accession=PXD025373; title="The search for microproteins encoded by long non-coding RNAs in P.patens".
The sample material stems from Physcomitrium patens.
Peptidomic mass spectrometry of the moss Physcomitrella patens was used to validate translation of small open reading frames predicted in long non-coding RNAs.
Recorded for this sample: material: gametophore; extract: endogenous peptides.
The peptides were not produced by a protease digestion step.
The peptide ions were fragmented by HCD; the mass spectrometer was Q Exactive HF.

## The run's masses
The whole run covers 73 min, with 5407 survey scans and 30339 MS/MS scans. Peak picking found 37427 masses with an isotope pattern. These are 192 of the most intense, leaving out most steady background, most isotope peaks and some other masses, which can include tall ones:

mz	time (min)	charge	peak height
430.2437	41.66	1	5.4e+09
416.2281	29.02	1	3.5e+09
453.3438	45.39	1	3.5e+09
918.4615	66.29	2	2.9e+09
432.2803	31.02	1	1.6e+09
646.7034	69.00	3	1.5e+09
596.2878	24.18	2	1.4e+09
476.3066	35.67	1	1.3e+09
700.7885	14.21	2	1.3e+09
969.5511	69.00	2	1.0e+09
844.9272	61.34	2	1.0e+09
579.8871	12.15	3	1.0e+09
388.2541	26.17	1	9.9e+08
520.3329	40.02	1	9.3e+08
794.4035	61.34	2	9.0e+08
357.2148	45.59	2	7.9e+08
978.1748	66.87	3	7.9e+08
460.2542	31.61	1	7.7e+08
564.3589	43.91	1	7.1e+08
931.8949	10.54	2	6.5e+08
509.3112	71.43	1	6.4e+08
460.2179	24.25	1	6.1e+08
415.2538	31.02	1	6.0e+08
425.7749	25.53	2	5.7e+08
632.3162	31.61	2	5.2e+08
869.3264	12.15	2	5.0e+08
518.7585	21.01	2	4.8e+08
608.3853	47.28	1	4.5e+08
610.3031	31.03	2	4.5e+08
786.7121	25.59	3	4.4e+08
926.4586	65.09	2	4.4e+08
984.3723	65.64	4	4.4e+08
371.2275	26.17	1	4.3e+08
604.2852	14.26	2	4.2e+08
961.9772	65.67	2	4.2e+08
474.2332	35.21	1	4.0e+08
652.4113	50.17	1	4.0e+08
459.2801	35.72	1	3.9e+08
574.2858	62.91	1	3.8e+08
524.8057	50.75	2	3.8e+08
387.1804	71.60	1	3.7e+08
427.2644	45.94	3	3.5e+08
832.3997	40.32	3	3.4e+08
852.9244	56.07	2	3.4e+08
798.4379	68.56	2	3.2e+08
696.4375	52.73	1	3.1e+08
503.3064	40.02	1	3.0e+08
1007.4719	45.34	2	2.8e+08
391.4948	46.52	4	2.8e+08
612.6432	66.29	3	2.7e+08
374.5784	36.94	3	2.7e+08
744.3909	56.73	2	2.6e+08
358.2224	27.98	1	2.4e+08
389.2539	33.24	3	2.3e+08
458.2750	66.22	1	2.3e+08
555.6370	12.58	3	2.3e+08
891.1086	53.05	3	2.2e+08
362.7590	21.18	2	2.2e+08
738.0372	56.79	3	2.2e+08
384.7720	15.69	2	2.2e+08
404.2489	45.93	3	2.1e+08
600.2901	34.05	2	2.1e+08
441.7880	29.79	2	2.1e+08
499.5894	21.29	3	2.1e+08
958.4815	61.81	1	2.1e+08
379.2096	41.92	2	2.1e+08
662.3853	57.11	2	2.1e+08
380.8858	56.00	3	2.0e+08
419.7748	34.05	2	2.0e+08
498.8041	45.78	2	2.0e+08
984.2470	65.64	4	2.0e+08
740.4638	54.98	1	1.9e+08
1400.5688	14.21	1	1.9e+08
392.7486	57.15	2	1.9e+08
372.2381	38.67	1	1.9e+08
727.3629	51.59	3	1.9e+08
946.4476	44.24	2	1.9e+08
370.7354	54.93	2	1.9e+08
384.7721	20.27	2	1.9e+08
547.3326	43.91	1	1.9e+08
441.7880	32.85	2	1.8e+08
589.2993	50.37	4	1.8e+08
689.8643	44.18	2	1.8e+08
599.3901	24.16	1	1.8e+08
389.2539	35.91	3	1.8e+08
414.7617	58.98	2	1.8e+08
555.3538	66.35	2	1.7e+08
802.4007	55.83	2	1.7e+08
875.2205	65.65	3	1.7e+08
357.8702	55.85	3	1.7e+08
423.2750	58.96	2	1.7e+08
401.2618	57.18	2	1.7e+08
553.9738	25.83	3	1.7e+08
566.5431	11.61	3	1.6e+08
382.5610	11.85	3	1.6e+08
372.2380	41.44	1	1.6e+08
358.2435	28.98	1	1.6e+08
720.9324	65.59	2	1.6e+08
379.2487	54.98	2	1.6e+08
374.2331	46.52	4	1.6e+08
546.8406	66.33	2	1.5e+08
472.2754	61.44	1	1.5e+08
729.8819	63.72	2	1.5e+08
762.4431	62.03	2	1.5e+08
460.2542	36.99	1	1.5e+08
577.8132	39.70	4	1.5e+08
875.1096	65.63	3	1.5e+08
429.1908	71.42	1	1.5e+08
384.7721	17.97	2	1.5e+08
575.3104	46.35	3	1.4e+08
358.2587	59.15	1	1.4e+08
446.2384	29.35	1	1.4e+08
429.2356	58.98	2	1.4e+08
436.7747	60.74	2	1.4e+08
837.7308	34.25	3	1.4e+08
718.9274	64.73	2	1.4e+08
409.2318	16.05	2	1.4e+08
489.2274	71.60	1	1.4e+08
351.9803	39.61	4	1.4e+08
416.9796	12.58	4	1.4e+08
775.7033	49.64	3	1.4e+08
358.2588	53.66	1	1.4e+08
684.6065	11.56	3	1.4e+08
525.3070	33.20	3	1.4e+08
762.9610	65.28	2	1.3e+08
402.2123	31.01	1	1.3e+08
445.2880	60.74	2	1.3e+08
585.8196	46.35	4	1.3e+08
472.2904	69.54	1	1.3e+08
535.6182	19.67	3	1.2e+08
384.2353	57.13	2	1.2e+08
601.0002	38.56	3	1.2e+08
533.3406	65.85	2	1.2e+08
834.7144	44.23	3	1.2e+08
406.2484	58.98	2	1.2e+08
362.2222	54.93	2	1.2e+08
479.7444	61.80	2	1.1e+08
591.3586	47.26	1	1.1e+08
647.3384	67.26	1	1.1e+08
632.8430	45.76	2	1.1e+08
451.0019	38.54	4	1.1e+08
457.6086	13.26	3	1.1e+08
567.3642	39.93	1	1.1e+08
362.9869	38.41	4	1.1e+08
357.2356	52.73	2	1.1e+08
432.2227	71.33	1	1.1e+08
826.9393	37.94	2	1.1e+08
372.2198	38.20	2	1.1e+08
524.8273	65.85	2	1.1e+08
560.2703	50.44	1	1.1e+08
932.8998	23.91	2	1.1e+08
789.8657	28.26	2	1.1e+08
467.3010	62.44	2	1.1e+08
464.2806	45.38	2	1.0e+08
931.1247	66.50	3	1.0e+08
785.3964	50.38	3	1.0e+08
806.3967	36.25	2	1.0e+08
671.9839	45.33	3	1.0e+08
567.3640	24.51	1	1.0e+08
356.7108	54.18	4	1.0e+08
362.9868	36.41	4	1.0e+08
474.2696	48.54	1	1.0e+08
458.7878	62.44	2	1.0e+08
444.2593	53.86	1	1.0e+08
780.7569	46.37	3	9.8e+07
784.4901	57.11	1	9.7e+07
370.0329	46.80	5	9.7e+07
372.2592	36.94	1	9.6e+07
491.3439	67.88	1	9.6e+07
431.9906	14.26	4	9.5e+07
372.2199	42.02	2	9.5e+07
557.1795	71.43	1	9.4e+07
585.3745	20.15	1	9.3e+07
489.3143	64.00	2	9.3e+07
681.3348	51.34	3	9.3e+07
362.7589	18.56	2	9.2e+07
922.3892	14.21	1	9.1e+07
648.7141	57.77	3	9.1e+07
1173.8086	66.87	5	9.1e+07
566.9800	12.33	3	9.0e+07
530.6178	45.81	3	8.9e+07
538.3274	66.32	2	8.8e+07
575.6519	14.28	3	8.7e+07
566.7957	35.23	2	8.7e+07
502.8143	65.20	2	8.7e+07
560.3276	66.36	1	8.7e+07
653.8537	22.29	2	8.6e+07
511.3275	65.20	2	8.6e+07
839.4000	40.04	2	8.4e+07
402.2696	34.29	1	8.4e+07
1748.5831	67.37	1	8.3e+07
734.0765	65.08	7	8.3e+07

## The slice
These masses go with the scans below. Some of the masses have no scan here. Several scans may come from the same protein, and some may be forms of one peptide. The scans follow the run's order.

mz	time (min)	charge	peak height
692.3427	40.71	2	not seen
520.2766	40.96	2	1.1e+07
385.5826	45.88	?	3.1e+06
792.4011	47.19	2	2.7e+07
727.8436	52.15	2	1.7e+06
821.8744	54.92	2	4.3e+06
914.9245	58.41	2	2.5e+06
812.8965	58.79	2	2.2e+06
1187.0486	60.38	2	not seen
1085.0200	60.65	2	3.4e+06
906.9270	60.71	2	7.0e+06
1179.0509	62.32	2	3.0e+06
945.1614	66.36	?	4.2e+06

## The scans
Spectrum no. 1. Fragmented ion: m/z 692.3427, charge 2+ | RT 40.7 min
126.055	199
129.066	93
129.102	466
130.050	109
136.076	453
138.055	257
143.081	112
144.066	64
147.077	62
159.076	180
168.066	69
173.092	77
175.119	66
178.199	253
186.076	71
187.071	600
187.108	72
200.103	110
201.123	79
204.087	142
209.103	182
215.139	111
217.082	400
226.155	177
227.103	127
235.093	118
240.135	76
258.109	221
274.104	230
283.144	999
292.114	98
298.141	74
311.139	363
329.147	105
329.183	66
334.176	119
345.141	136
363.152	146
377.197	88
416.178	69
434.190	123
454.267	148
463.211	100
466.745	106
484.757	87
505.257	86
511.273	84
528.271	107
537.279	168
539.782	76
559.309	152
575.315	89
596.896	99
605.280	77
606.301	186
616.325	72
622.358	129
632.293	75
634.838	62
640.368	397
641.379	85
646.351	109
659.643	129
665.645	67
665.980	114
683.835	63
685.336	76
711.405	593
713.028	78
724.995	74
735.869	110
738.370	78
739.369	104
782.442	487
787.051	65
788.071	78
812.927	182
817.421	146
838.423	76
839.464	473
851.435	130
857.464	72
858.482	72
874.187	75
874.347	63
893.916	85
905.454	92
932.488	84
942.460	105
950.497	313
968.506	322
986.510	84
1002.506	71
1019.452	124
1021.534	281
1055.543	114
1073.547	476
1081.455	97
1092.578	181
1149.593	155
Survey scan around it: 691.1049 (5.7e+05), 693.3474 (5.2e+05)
Match: FYPKDISVAAGES
Certainty: 0.98
Assignments:
235.09  y2+
292.11  y3+
363.15  y4+
434.19  y5+
1073.55  y11+
537.28  y11++
311.14  b2+
851.44  b7+
950.50  b8+
1021.53  b9+
511.27  b9++
1092.58  b10+
1149.59  b11+
217.08  y2-H2O+
274.10  y3-H2O+
345.14  y4-H2O+
416.18  y5-H2O+
1055.54  y11-H2O+
528.27  y11-H2O++
932.49  b8-H2O+
466.75  b8-H2O++
283.14  a2+
683.84  parent-NH3++
200.10  internal-AAG
258.11  internal-AGE
329.15  internal-AAGE
329.18  internal-SVAA
454.27  internal-PKDI
640.37  internal-PKDISV
136.08  immonium Y

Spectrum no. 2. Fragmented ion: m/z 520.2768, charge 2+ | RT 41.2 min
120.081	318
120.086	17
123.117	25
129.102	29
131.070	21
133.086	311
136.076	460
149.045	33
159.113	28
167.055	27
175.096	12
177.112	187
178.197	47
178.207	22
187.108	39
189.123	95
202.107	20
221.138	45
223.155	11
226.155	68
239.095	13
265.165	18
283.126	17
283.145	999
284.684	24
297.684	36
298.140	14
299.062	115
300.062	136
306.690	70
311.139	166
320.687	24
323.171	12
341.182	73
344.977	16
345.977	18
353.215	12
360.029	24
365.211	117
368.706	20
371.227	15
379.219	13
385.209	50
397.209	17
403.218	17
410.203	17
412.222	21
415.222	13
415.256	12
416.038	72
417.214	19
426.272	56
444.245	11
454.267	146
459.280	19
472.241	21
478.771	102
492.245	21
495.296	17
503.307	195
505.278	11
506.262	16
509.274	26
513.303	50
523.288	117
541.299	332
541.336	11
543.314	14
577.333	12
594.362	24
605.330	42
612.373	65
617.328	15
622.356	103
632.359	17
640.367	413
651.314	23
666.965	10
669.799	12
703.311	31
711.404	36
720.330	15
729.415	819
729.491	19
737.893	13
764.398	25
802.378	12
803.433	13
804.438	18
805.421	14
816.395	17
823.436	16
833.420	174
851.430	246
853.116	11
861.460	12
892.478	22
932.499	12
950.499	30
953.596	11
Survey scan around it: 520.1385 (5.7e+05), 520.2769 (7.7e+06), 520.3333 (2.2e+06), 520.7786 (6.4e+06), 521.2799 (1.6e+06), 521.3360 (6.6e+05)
Relative to scan 1, the neutral mass is about 344.13 Da lighter. Shared peaks include scan 1's b2+, b7+ and b8+. Moved by the same mass, divided by the ion's charge: that scan's y11+ to 729.42 (y7+ here), y11++ to 365.21 (y7++ here).
Match: FYPKDISVA
Certainty: 0.98
Assignments:
189.12  y2+
632.36  y6+
729.42  y7+
365.21  y7++
892.48  y8+
311.14  b2+
651.31  b5+
764.40  b6+
851.43  b7+
950.50  b8+
371.23  y4-H2O+
711.40  y7-H2O+
833.42  b7-H2O+
417.21  b7-H2O++
283.15  a2+
823.44  a7+
159.11  internal-SV-CO
187.11  internal-SV
226.16  internal-PK
341.18  internal-PKD
415.22  internal-DISV
444.25  internal-KDIS
454.27  internal-PKDI
541.30  internal-PKDIS
640.37  internal-PKDISV
120.08  immonium F
136.08  immonium Y

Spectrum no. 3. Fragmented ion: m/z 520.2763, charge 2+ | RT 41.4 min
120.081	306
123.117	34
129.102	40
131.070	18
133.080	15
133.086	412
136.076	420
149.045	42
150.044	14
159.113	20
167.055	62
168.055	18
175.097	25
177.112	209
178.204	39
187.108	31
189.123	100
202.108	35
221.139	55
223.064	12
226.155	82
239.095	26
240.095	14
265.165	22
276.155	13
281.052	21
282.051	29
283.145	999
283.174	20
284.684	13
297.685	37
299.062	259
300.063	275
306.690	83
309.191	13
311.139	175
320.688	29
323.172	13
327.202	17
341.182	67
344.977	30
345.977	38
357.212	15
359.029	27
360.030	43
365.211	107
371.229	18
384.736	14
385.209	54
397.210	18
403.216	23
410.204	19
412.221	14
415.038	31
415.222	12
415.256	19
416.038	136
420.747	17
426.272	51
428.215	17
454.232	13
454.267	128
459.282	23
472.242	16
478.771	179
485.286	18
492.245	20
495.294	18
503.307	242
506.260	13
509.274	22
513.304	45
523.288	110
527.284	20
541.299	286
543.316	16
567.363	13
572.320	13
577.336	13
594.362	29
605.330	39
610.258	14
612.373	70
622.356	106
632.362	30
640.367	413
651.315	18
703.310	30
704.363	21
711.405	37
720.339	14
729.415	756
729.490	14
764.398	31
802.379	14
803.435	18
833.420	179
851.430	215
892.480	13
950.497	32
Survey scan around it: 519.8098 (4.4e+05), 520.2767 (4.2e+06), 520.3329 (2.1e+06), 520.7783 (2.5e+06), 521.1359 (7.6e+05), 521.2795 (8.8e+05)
The same precursor as scan 2 and at about the same time. Recurring here: scan 2's b6+, b7+, b8+, y2+, y6+, y7+, y7++ and y8+.
Match: FYPKDISVA
Certainty: 0.98
Assignments:
189.12  y2+
276.16  y3+
632.36  y6+
729.42  y7+
365.21  y7++
892.48  y8+
311.14  b2+
651.32  b5+
764.40  b6+
851.43  b7+
950.50  b8+
371.23  y4-H2O+
711.41  y7-H2O+
833.42  b7-H2O+
283.15  a2+
159.11  internal-SV-CO
187.11  internal-SV
226.16  internal-PK
341.18  internal-PKD
357.21  internal-KDI
415.22  internal-DISV
454.27  internal-PKDI
541.30  internal-PKDIS
640.37  internal-PKDISV
120.08  immonium F
136.08  immonium Y

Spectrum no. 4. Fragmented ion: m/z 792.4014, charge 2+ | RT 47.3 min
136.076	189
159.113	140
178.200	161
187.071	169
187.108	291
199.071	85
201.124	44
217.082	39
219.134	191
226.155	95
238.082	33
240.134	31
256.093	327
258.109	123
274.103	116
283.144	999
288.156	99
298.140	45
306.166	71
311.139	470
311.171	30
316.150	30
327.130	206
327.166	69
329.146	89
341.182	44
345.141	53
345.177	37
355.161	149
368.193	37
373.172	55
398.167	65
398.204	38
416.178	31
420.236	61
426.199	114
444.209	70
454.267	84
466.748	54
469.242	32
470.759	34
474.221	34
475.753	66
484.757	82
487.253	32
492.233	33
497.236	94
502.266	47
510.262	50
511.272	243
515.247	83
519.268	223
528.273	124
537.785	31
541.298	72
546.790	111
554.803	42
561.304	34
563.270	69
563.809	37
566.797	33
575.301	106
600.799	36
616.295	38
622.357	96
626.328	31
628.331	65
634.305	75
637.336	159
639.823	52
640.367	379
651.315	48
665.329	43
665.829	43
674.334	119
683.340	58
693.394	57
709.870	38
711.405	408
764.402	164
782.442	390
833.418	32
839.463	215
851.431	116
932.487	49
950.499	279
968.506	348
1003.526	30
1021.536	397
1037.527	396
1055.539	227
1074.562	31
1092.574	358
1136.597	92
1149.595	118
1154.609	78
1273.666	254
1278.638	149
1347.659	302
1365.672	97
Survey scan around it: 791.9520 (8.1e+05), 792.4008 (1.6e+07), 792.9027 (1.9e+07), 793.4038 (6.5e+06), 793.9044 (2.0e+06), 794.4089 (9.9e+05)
Against scan 1, this peptide measures about 200.12 Da heavier. The peaks in common include scan 1's b2+, b7+, b8+, b9+, b9++, b10+ and b11+. Shifted by that mass, divided by the ion's charge: that scan's y3+ to 492.23 (y5+ here), y4+ to 563.27 (y6+ here), y5+ to 634.31 (y7+ here), y11+ to 1273.67 (y13+ here), y11++ to 637.34 (y13++ here).
Match: FYPKDISVAAGESVT
Certainty: 0.99
Assignments:
219.13  y2+
306.17  y3+
492.23  y5+
563.27  y6+
634.31  y7+
1273.67  y13+
637.34  y13++
311.14  b2+
651.32  b5+
764.40  b6+
851.43  b7+
950.50  b8+
475.75  b8++
1021.54  b9+
511.27  b9++
1092.57  b10+
546.79  b10++
1149.60  b11+
575.30  b11++
1278.64  b12+
639.82  b12++
1365.67  b13+
683.34  b13++
201.12  y2-H2O+
288.16  y3-H2O+
474.22  y5-H2O+
616.30  y7-H2O+
628.33  y13-H2O++
833.42  b7-H2O+
932.49  b8-H2O+
466.75  b8-H2O++
1003.53  b9-H2O+
502.27  b9-H2O++
1074.56  b10-H2O+
537.79  b10-H2O++
1347.66  b13-H2O+
674.33  b13-H2O++
283.14  a2+
159.11  internal-SV-CO
187.07  internal-GE
187.11  internal-SV
199.07  internal-ES-H2O
217.08  internal-ES
226.16  internal-PK
256.09  internal-GES-H2O
258.11  internal-AGE
274.10  internal-GES
298.14  internal-DIS-H2O
316.15  internal-DIS
329.15  internal-AAGE
341.18  internal-PKD
345.14  internal-AGES
373.17  internal-GESV
454.27  internal-PKDI
541.30  internal-PKDIS
640.37  internal-PKDISV
136.08  immonium Y

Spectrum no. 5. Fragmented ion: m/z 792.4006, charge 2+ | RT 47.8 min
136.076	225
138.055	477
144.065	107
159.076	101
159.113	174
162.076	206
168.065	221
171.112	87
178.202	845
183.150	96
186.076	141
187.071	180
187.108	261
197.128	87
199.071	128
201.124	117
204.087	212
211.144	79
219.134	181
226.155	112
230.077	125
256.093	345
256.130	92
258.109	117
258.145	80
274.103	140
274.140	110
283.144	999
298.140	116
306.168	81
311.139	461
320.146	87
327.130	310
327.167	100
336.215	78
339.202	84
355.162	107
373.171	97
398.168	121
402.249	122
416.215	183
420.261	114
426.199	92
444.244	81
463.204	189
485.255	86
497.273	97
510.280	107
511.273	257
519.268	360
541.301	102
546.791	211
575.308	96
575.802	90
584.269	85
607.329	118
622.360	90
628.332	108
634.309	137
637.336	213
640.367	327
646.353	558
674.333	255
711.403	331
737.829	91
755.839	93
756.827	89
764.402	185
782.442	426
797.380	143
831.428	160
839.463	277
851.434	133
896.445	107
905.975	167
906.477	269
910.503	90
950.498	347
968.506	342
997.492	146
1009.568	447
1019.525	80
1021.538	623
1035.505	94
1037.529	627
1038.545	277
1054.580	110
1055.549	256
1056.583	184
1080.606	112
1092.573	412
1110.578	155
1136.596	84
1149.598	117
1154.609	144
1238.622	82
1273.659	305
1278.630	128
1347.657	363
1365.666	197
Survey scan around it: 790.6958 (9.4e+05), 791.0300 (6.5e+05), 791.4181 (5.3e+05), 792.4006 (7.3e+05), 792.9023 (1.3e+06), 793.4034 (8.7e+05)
Same precursor as scan 4 and at about the same time. Recurring here: that scan's b11++, b12+, b13+, y2+, y3+, y7+, y13+ and y13++.
Match: FYPKDISVAAGESVT
Certainty: 0.99
Assignments:
219.13  y2+
306.17  y3+
634.31  y7+
1273.66  y13+
637.34  y13++
311.14  b2+
764.40  b6+
851.43  b7+
950.50  b8+
1021.54  b9+
511.27  b9++
1092.57  b10+
546.79  b10++
1149.60  b11+
575.31  b11++
1278.63  b12+
1365.67  b13+
201.12  y2-H2O+
628.33  y13-H2O++
519.27  b4-NH3+
1347.66  b13-H2O+
674.33  b13-H2O++
283.14  a2+
256.09  internal-GES-H2O
258.11  internal-AGE
258.15  internal-SVA
274.10  internal-GES
373.17  internal-GESV
444.24  internal-KDIS
541.30  internal-PKDIS
640.37  internal-PKDISV
136.08  immonium Y

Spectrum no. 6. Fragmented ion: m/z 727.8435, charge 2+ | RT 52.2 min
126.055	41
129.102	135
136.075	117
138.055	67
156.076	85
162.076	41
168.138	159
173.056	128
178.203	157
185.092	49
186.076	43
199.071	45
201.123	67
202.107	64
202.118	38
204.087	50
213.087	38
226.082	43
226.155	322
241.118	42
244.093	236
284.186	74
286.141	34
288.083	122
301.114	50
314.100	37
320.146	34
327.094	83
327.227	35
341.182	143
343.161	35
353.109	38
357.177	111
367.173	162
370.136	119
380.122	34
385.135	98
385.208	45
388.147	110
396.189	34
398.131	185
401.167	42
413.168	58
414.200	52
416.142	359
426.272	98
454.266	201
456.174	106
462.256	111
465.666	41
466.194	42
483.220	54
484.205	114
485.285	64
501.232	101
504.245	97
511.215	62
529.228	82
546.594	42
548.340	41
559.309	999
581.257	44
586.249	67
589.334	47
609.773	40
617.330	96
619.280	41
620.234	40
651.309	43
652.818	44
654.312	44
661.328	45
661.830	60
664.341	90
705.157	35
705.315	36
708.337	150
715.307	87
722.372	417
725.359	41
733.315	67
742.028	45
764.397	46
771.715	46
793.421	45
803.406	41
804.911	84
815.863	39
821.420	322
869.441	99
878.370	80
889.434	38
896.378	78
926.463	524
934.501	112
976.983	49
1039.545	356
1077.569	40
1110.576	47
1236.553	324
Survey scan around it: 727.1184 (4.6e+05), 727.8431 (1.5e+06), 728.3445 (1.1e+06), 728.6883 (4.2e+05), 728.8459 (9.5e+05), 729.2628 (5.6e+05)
Match: GDDGALGFYPKDIS
Certainty: 0.99
Assignments:
462.26  y4+
559.31  y5+
722.37  y6+
869.44  y7+
926.46  y8+
1039.55  y9+
1110.58  y10+
173.06  b2+
288.08  b3+
416.14  b5+
529.23  b6+
586.25  b7+
733.32  b8+
896.38  b9+
1236.55  b12+
201.12  y2-H2O+
327.09  b4-H2O+
398.13  b5-H2O+
511.22  b6-H2O+
715.31  b8-H2O+
878.37  b9-H2O+
609.77  b12-H2O++
388.15  a5+
501.23  a6+
226.16  internal-PK
244.09  internal-DGA
341.18  internal-PKD
357.18  internal-DGAL
454.27  internal-PKDI
504.25  internal-YPKD
136.08  immonium Y

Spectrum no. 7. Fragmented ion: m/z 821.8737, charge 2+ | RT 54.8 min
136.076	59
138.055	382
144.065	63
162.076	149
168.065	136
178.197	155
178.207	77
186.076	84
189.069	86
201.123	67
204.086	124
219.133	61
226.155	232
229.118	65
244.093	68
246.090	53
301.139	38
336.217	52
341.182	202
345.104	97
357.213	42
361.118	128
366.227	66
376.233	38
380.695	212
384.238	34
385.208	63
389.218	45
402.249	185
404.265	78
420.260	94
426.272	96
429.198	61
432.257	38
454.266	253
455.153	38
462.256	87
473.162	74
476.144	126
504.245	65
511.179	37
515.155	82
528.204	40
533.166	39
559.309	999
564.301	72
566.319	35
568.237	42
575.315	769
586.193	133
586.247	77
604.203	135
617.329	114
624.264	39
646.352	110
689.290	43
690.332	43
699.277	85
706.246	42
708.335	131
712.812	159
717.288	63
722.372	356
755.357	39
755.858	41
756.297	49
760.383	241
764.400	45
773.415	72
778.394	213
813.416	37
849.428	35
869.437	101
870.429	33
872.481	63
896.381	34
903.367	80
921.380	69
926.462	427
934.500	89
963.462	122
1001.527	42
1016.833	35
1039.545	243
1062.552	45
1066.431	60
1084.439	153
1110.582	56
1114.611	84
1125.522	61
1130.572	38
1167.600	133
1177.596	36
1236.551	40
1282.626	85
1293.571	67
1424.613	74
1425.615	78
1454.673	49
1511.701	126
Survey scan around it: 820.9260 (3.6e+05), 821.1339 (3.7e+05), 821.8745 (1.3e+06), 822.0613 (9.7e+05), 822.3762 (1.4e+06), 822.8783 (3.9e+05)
Relative to scan 6, the neutral mass is about 188.06 Da heavier. Recurring here: scan 6's y4+, y5+, y6+, y7+, y8+, y9+ and y10+. Shifted by that mass: scan 6's b2+ to 361.12 (b4+ here), b3+ to 476.14 (b5+ here), b5+ to 604.20 (b7+ here), b6+ to 717.29 (b8+ here), b8+ to 921.38 (b10+ here).
Match: MGGDDGALGFYPKDIS
Certainty: 0.99
Assignments:
219.13  y2+
462.26  y4+
559.31  y5+
722.37  y6+
869.44  y7+
926.46  y8+
1039.55  y9+
1110.58  y10+
1167.60  y11+
1282.63  y12+
1454.67  y14+
1511.70  y15+
189.07  b2+
246.09  b3+
361.12  b4+
476.14  b5+
533.17  b6+
604.20  b7+
717.29  b8+
921.38  b10+
1084.44  b11+
1424.61  b14+
712.81  b14++
201.12  y2-H2O+
690.33  y13-H2O++
515.16  b6-H2O+
586.19  b7-H2O+
699.28  b8-H2O+
756.30  b9-H2O+
903.37  b10-H2O+
1066.43  b11-H2O+
689.29  a8+
226.16  internal-PK
229.12  internal-DI
244.09  internal-DGA
341.18  internal-PKD
345.10  internal-GGDD
357.21  internal-KDI
389.22  internal-YPK
454.27  internal-PKDI
504.25  internal-YPKD
136.08  immonium Y
1425.62  b14+ iso1

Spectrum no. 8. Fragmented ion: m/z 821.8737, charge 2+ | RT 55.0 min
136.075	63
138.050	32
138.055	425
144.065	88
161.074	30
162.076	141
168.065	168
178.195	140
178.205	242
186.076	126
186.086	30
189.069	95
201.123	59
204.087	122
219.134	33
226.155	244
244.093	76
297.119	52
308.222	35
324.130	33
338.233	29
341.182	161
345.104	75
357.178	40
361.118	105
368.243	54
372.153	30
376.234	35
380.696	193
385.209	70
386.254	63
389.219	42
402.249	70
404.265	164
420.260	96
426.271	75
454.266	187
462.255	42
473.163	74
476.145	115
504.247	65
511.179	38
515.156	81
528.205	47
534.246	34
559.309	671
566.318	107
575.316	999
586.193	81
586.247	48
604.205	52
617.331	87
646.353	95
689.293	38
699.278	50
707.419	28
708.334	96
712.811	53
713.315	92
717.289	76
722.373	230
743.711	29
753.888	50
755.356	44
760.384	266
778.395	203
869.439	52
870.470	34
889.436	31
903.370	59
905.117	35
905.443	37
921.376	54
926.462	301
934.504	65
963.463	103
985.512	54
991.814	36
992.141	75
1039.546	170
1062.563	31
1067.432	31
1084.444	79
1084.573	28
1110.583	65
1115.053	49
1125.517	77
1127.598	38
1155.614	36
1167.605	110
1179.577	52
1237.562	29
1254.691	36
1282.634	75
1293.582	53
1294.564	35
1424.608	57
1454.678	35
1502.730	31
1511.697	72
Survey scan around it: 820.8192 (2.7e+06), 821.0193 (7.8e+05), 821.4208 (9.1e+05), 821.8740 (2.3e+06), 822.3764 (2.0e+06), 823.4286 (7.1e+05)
Same precursor as scan 7 and at about the same time. Shared peaks include that scan's y7+, y8+, y9+, y10+, y11+, y12+, y14+ and y15+.
Match: MGGDDGALGFYPKDIS
Certainty: 0.99
Assignments:
219.13  y2+
462.26  y4+
559.31  y5+
722.37  y6+
869.44  y7+
926.46  y8+
1039.55  y9+
1110.58  y10+
1167.61  y11+
1282.63  y12+
1454.68  y14+
1511.70  y15+
189.07  b2+
361.12  b4+
476.15  b5+
604.21  b7+
717.29  b8+
921.38  b10+
1084.44  b11+
1424.61  b14+
712.81  b14++
201.12  y2-H2O+
515.16  b6-H2O+
586.19  b7-H2O+
699.28  b8-H2O+
903.37  b10-H2O+
161.07  a2+
689.29  a8+
244.09  internal-DGA
341.18  internal-PKD
345.10  internal-GGDD
357.18  internal-DGAL
389.22  internal-YPK
454.27  internal-PKDI
504.25  internal-YPKD
136.08  immonium Y
713.32  b14++ iso1

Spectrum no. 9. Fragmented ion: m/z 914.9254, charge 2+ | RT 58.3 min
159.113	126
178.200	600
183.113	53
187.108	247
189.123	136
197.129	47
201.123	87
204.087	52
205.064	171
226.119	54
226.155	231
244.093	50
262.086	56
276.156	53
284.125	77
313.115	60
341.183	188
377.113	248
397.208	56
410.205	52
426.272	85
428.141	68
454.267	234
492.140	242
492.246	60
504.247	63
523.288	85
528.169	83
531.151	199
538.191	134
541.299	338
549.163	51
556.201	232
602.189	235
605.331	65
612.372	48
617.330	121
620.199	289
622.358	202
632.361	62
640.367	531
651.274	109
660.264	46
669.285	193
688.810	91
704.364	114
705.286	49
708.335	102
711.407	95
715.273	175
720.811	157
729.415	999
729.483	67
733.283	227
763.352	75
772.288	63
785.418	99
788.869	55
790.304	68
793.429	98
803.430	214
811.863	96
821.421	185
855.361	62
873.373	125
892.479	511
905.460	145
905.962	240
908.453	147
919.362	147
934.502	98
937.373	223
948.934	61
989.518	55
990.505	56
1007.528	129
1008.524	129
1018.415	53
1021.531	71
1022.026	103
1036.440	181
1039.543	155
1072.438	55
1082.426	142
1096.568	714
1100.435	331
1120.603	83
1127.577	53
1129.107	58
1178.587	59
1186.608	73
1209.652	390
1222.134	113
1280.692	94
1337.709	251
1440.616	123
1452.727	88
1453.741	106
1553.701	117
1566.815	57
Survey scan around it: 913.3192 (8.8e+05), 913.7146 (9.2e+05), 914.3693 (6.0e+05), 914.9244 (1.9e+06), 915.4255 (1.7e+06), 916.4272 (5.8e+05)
Compared with scan 2, the neutral mass is about 789.30 Da heavier. The peaks in common include that scan's y2+, y6+, y7+ and y8+. Shifted by that mass: scan 2's b2+ to 1100.44 (b11+ here), b5+ to 1440.62 (b14+ here), b6+ to 1553.70 (b15+ here).
Match: M[Oxidation]GGDDGALGFYPKDISVA
Certainty: 0.99
Assignments:
189.12  y2+
276.16  y3+
632.36  y6+
729.42  y7+
892.48  y8+
1039.54  y9+
1096.57  y10+
1209.65  y11+
605.33  y11++
1280.69  y12+
1337.71  y13+
1452.73  y14+
205.06  b2+
262.09  b3+
377.11  b4+
492.14  b5+
549.16  b6+
620.20  b7+
733.28  b8+
790.30  b9+
937.37  b10+
1100.44  b11+
1440.62  b14+
720.81  b14++
1553.70  b15+
711.41  y7-H2O+
1021.53  y9-H2O+
313.12  b4-CH4SO+
428.14  b5-CH4SO+
531.15  b6-H2O+
556.20  b7-CH4SO+
602.19  b7-H2O+
669.29  b8-CH4SO+
715.27  b8-H2O+
772.29  b9-H2O+
873.37  b10-CH4SO+
919.36  b10-H2O+
1036.44  b11-CH4SO+
1082.43  b11-H2O+
811.86  b16-H2O++
705.29  a8+
1072.44  a11+
159.11  internal-SV-CO
183.11  internal-IS-H2O
187.11  internal-SV
201.12  internal-IS
226.16  internal-PK
244.09  internal-DGA
341.18  internal-PKD
454.27  internal-PKDI
504.25  internal-YPKD
541.30  internal-PKDIS
640.37  internal-PKDISV
1453.74  y14+ iso1

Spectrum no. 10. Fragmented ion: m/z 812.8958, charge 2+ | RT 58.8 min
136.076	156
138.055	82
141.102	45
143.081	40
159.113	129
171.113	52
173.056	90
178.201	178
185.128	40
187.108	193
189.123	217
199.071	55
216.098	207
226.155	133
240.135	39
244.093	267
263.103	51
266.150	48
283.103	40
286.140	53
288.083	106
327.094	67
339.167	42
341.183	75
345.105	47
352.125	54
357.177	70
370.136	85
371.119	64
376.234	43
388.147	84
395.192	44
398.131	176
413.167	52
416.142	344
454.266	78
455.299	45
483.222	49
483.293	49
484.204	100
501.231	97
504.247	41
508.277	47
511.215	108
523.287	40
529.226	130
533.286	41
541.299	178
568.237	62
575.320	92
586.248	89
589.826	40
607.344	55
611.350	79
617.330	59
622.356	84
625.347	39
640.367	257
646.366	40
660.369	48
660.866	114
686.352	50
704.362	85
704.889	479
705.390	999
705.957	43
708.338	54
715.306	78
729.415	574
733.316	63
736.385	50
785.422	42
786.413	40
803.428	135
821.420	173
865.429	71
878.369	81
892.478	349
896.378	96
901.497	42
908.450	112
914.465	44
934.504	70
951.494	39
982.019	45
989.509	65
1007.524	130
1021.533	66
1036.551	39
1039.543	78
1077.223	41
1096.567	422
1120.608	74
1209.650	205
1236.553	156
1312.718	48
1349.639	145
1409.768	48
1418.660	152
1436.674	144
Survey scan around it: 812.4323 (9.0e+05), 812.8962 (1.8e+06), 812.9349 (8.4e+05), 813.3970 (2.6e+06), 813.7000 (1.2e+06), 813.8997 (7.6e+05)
Relative to scan 6, this peptide measures about 170.10 Da heavier. Recurring here: scan 6's b2+, b3+, b5+, b6+, b7+, b8+, b9+ and b12+. Shifted by that mass: that scan's y5+ to 729.42 (y7+ here), y6+ to 892.48 (y8+ here), y7+ to 1039.54 (y9+ here), y8+ to 1096.57 (y10+ here), y9+ to 1209.65 (y11+ here).
Match: GDDGALGFYPKDISVA
Certainty: 0.99
Assignments:
189.12  y2+
729.42  y7+
892.48  y8+
1039.54  y9+
1096.57  y10+
1209.65  y11+
173.06  b2+
288.08  b3+
345.11  b4+
416.14  b5+
529.23  b6+
586.25  b7+
733.32  b8+
896.38  b9+
1236.55  b12+
1349.64  b13+
1436.67  b14+
171.11  y2-H2O+
1021.53  y9-H2O+
327.09  b4-H2O+
398.13  b5-H2O+
511.22  b6-H2O+
568.24  b7-H2O+
715.31  b8-H2O+
878.37  b9-H2O+
1418.66  b14-H2O+
388.15  a5+
501.23  a6+
244.09  internal-DGA
341.18  internal-PKD
357.18  internal-DGAL
454.27  internal-PKDI
504.25  internal-YPKD
541.30  internal-PKDIS
640.37  internal-PKDISV
136.08  immonium Y

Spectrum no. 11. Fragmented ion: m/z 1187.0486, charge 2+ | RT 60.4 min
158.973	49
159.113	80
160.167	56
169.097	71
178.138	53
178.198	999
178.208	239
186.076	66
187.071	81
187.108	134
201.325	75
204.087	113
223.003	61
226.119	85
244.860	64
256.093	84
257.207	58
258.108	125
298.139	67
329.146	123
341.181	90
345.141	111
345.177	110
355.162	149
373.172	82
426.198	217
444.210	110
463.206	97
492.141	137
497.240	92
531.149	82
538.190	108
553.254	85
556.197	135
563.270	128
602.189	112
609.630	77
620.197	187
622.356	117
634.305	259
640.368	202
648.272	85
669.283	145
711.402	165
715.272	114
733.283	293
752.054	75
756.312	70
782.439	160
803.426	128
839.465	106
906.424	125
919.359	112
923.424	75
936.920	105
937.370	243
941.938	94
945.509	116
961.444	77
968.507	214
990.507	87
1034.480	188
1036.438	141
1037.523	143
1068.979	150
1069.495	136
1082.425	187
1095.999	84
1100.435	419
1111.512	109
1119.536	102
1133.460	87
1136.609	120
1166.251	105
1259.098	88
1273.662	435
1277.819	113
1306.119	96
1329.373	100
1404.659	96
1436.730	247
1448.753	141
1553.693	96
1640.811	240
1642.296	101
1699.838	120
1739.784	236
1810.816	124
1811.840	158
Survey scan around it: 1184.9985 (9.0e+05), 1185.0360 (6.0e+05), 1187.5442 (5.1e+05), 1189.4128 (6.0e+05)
Against scan 9, the neutral mass is about 544.25 Da heavier. The peaks in common include scan 9's b5+, b7+, b8+, b10+, b11+ and b15+. Moved by the same mass: that scan's y7+ to 1273.66 (y13+ here), y8+ to 1436.73 (y14+ here), y10+ to 1640.81 (y16+ here).
Match: M[Oxidation]GGDDGALGFYPKDISVAAGESVT
Certainty: 0.90
Assignments:
563.27  y6+
634.31  y7+
1273.66  y13+
1436.73  y14+
1640.81  y16+
492.14  b5+
620.20  b7+
733.28  b8+
937.37  b10+
1100.44  b11+
1553.69  b15+
1739.78  b17+
1810.82  b18+
1034.48  b21++
531.15  b6-H2O+
556.20  b7-CH4SO+
602.19  b7-H2O+
669.28  b8-CH4SO+
715.27  b8-H2O+
919.36  b10-H2O+
1036.44  b11-CH4SO+
1082.43  b11-H2O+
961.44  b20-NH3++
1068.98  b22-H2O++
258.11  internal-AGE
329.15  internal-AAGE
341.18  internal-PKD
345.14  internal-AGES
373.17  internal-GESV
640.37  internal-PKDISV

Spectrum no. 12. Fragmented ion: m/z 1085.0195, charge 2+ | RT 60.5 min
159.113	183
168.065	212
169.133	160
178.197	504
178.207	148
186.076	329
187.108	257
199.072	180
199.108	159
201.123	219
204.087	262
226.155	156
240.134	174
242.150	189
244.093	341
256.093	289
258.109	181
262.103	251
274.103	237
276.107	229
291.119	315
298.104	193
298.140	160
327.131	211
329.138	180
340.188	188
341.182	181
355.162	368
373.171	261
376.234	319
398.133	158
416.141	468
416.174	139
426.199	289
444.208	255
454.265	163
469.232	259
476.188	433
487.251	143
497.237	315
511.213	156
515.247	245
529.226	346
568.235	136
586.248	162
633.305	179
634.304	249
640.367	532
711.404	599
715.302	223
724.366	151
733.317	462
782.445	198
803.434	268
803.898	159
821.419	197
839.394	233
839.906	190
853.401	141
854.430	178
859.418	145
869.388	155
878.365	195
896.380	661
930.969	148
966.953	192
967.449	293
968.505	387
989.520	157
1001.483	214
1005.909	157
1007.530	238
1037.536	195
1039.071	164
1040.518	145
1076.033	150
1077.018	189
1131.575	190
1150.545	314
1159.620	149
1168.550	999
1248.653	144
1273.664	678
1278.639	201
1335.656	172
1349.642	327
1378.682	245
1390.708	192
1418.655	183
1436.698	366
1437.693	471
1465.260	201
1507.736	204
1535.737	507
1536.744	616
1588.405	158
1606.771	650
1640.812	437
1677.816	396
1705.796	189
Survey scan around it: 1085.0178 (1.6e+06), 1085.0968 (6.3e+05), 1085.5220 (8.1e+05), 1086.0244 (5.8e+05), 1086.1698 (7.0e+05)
Relative to scan 10, this peptide measures about 544.25 Da heavier. Recurring here: scan 10's b5+, b6+, b7+, b8+, b9+ and b13+. Shifted by that mass: that scan's y7+ to 1273.66 (y13+ here), y10+ to 1640.81 (y16+ here).
Match: GDDGALGFYPKDISVAAGESVT
Certainty: 0.90
Assignments:
634.30  y7+
1273.66  y13+
1640.81  y16+
416.14  b5+
529.23  b6+
586.25  b7+
733.32  b8+
896.38  b9+
1349.64  b13+
1535.74  b15+
1606.77  b16+
803.90  b16++
1677.82  b17+
201.12  y2-H2O+
398.13  b5-H2O+
511.21  b6-H2O+
568.24  b7-H2O+
715.30  b8-H2O+
878.37  b9-H2O+
1418.66  b14-H2O+
859.42  b18-NH3++
966.95  b20-H2O++
967.45  b20-NH3++
1507.74  a15+
242.15  internal-GAL
244.09  internal-DGA
256.09  internal-GES-H2O
258.11  internal-AGE
274.10  internal-GES
341.18  internal-PKD
373.17  internal-GESV
454.27  internal-PKDI
640.37  internal-PKDISV
1536.74  b15+ iso1

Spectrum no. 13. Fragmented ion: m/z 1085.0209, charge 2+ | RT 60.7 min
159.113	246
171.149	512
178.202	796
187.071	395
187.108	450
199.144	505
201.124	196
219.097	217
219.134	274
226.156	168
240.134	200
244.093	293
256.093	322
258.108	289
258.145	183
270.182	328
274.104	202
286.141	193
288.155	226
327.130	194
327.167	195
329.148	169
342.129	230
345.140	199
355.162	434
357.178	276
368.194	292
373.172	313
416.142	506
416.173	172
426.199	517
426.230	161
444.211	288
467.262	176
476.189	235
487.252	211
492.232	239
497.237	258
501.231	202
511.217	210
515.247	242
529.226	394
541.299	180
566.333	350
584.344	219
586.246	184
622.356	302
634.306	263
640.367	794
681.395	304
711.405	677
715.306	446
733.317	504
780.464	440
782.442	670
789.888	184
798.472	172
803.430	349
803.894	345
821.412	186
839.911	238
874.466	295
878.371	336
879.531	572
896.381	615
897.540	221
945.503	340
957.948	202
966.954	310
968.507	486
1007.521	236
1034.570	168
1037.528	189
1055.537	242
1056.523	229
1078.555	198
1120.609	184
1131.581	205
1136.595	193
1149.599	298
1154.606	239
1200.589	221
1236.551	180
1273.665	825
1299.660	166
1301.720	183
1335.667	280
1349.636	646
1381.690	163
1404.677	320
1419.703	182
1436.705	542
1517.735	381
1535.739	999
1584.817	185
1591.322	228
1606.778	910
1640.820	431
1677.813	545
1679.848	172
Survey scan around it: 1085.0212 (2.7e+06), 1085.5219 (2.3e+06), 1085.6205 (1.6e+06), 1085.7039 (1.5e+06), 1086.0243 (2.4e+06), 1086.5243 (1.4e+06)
The same precursor as scan 12 and at about the same time. Recurring here: scan 12's b13+, b15+, b16+, b16++, b17+, y7+, y13+ and y16+.
Match: GDDGALGFYPKDISVAAGESVT
Certainty: 0.99
Assignments:
219.13  y2+
492.23  y5+
634.31  y7+
1273.67  y13+
1640.82  y16+
416.14  b5+
529.23  b6+
586.25  b7+
733.32  b8+
896.38  b9+
1236.55  b12+
1349.64  b13+
1535.74  b15+
1606.78  b16+
803.89  b16++
1677.81  b17+
201.12  y2-H2O+
288.16  y3-H2O+
1419.70  y14-NH3+
511.22  b6-H2O+
715.31  b8-H2O+
878.37  b9-H2O+
1517.74  b15-H2O+
966.95  b20-H2O++
501.23  a6+
240.13  internal-SVA-H2O
244.09  internal-DGA
256.09  internal-GES-H2O
258.11  internal-AGE
258.15  internal-SVA
274.10  internal-GES
329.15  internal-AAGE
345.14  internal-AGES
357.18  internal-DGAL
373.17  internal-GESV
541.30  internal-PKDIS
640.37  internal-PKDISV

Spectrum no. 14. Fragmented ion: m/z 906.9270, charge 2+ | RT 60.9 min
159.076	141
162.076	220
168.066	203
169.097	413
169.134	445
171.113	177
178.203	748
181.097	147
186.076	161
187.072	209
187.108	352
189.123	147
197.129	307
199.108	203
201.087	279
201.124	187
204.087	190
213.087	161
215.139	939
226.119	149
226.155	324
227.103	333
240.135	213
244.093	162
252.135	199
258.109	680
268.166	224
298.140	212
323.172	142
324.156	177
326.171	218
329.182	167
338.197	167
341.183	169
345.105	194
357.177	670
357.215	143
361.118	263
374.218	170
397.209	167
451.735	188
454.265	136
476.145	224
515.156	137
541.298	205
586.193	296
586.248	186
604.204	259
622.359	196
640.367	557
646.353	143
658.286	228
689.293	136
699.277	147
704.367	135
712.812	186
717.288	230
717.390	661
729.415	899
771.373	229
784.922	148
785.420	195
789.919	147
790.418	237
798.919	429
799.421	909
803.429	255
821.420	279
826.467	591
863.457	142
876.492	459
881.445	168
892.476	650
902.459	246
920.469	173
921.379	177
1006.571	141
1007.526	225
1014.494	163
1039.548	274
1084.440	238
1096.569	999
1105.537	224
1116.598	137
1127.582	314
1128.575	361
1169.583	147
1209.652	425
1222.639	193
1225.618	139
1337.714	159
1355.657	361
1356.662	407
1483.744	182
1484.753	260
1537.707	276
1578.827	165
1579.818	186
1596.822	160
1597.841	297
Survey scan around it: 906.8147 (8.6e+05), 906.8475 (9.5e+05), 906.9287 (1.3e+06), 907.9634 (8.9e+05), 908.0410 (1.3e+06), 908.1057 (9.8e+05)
Against scan 9, this peptide measures about 16.00 Da lighter. Recurring here: scan 9's y2+, y7+, y8+, y9+, y10+, y11+ and y13+. Shifted by that mass: scan 9's b4+ to 361.12, b5+ to 476.15, b7+ to 604.20, b8+ to 717.29, b10+ to 921.38.
Match: MGGDDGALGFYPKDISVA
Certainty: 0.99
Assignments:
189.12  y2+
729.42  y7+
892.48  y8+
1039.55  y9+
1096.57  y10+
1209.65  y11+
1337.71  y13+
361.12  b4+
476.15  b5+
604.20  b7+
717.29  b8+
921.38  b10+
1084.44  b11+
712.81  b14++
1537.71  b15+
171.11  y2-H2O+
515.16  b6-H2O+
586.19  b7-H2O+
699.28  b8-H2O+
689.29  a8+
244.09  internal-DGA
341.18  internal-PKD
345.11  internal-GGDD
357.18  internal-DGAL
357.22  internal-KDI
454.27  internal-PKDI
541.30  internal-PKDIS
640.37  internal-PKDISV

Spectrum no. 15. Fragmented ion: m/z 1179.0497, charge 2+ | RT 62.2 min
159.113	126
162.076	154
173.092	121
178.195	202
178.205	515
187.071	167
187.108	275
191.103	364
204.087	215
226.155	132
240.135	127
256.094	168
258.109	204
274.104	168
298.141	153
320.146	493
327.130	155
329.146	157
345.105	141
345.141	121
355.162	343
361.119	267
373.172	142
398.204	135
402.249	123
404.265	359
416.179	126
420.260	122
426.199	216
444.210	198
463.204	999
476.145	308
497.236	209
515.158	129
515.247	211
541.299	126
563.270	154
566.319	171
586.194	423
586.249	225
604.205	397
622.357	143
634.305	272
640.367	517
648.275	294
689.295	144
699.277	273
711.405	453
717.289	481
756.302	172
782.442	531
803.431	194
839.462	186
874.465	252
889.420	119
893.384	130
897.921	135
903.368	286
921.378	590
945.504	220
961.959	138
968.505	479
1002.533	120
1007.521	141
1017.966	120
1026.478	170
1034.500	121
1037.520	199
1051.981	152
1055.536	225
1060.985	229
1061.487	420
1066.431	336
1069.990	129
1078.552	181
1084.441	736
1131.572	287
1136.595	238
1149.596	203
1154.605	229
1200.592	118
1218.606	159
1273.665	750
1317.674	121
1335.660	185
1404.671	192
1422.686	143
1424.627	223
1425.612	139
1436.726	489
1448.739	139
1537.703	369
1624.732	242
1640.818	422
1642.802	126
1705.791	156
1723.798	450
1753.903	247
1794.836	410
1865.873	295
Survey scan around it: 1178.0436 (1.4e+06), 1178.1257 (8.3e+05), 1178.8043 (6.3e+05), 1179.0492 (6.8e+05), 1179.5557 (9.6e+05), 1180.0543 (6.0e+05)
Relative to scan 11, the neutral mass is about 16.00 Da lighter. Recurring here: scan 11's y6+, y7+, y13+, y14+ and y16+. Moved by the same mass: that scan's b5+ to 476.15, b7+ to 604.21, b8+ to 717.29, b10+ to 921.38, b11+ to 1084.44.
Match: MGGDDGALGFYPKDISVAAGESVT
Certainty: 0.99
Assignments:
563.27  y6+
634.31  y7+
1273.67  y13+
1436.73  y14+
1640.82  y16+
1753.90  y17+
361.12  b4+
476.15  b5+
604.21  b7+
717.29  b8+
921.38  b10+
1084.44  b11+
1424.63  b14+
1537.70  b15+
1624.73  b16+
1723.80  b17+
1794.84  b18+
897.92  b18++
1865.87  b19+
961.96  b20++
1026.48  b21++
1069.99  b22++
515.16  b6-H2O+
586.19  b7-H2O+
699.28  b8-H2O+
756.30  b9-H2O+
903.37  b10-H2O+
1066.43  b11-H2O+
1705.79  b17-H2O+
1017.97  b21-NH3++
1060.99  b22-H2O++
1061.49  b22-NH3++
689.30  a8+
893.38  a10+
159.11  internal-SV-CO
187.07  internal-GE
187.11  internal-SV
226.16  internal-PK
256.09  internal-GES-H2O
258.11  internal-AGE
274.10  internal-GES
329.15  internal-AAGE
345.11  internal-GGDD
345.14  internal-AGES
373.17  internal-GESV
541.30  internal-PKDIS
640.37  internal-PKDISV

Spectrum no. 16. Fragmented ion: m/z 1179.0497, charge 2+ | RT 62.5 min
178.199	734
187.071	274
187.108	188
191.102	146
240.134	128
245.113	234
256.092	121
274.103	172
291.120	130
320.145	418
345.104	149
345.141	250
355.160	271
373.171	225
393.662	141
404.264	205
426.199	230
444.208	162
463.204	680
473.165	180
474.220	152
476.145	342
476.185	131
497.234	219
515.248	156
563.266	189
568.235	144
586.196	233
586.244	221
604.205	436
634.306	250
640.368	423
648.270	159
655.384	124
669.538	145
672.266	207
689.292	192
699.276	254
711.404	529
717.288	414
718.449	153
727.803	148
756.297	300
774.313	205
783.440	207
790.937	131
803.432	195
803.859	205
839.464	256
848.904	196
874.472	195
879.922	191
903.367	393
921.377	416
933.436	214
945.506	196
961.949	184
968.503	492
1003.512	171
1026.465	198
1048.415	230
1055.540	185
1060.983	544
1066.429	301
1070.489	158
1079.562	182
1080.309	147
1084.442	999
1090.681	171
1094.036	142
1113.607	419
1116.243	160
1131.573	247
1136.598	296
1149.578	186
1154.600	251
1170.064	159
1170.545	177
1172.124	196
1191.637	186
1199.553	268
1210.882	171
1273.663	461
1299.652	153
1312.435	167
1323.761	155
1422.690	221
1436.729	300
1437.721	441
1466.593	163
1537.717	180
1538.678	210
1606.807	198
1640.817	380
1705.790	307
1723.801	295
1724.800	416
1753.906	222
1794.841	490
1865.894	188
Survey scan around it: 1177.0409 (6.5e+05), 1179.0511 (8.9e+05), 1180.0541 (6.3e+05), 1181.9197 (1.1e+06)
The same precursor as scan 15 and at about the same time. Recurring here: that scan's b20++, b21++, y6+, y7+, y13+, y14+, y16+ and y17+.
Match: MGGDDGALGFYPKDISVAAGESVT
Certainty: 0.99
Assignments:
563.27  y6+
634.31  y7+
1273.66  y13+
1436.73  y14+
1640.82  y16+
1753.91  y17+
476.15  b5+
604.21  b7+
717.29  b8+
774.31  b9+
921.38  b10+
1084.44  b11+
1723.80  b17+
1794.84  b18+
1865.89  b19+
933.44  b19++
961.95  b20++
1026.47  b21++
474.22  y5-H2O+
586.20  b7-H2O+
699.28  b8-H2O+
756.30  b9-H2O+
903.37  b10-H2O+
1066.43  b11-H2O+
803.86  b16-H2O++
1705.79  b17-H2O+
1060.98  b22-H2O++
689.29  a8+
1170.55  parent-NH3++
256.09  internal-GES-H2O
274.10  internal-GES
345.10  internal-GGDD
345.14  internal-AGES
373.17  internal-GESV
640.37  internal-PKDISV
1437.72  y14+ iso1
1724.80  b17+ iso1

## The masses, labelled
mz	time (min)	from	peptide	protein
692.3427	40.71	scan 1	FYPKDISVAAGES	PETE
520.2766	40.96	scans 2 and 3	FYPKDISVA	PETE
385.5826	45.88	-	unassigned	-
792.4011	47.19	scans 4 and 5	FYPKDISVAAGESVT	PETE
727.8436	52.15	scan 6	GDDGALGFYPKDIS	PETE
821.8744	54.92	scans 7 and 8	MGGDDGALGFYPKDIS	PETE
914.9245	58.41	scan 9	M[Oxidation]GGDDGALGFYPKDISVA	PETE
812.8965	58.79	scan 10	GDDGALGFYPKDISVA	PETE
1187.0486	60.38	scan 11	M[Oxidation]GGDDGALGFYPKDISVAAGESVT	PETE
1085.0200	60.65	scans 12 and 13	GDDGALGFYPKDISVAAGESVT	PETE
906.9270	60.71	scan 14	MGGDDGALGFYPKDISVA	PETE
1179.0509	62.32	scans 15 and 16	MGGDDGALGFYPKDISVAAGESVT	PETE
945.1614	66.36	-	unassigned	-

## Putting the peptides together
- Scans 1, 2, 3, 4, 5, 6, 7, 8, 9, 10, 11, 12, 13, 14, 15 and 16: 9 peptides of Plastocyanin, chloroplastic (PETE, Q9SXW9). These scans cover residues 76-99 of its 168 residues.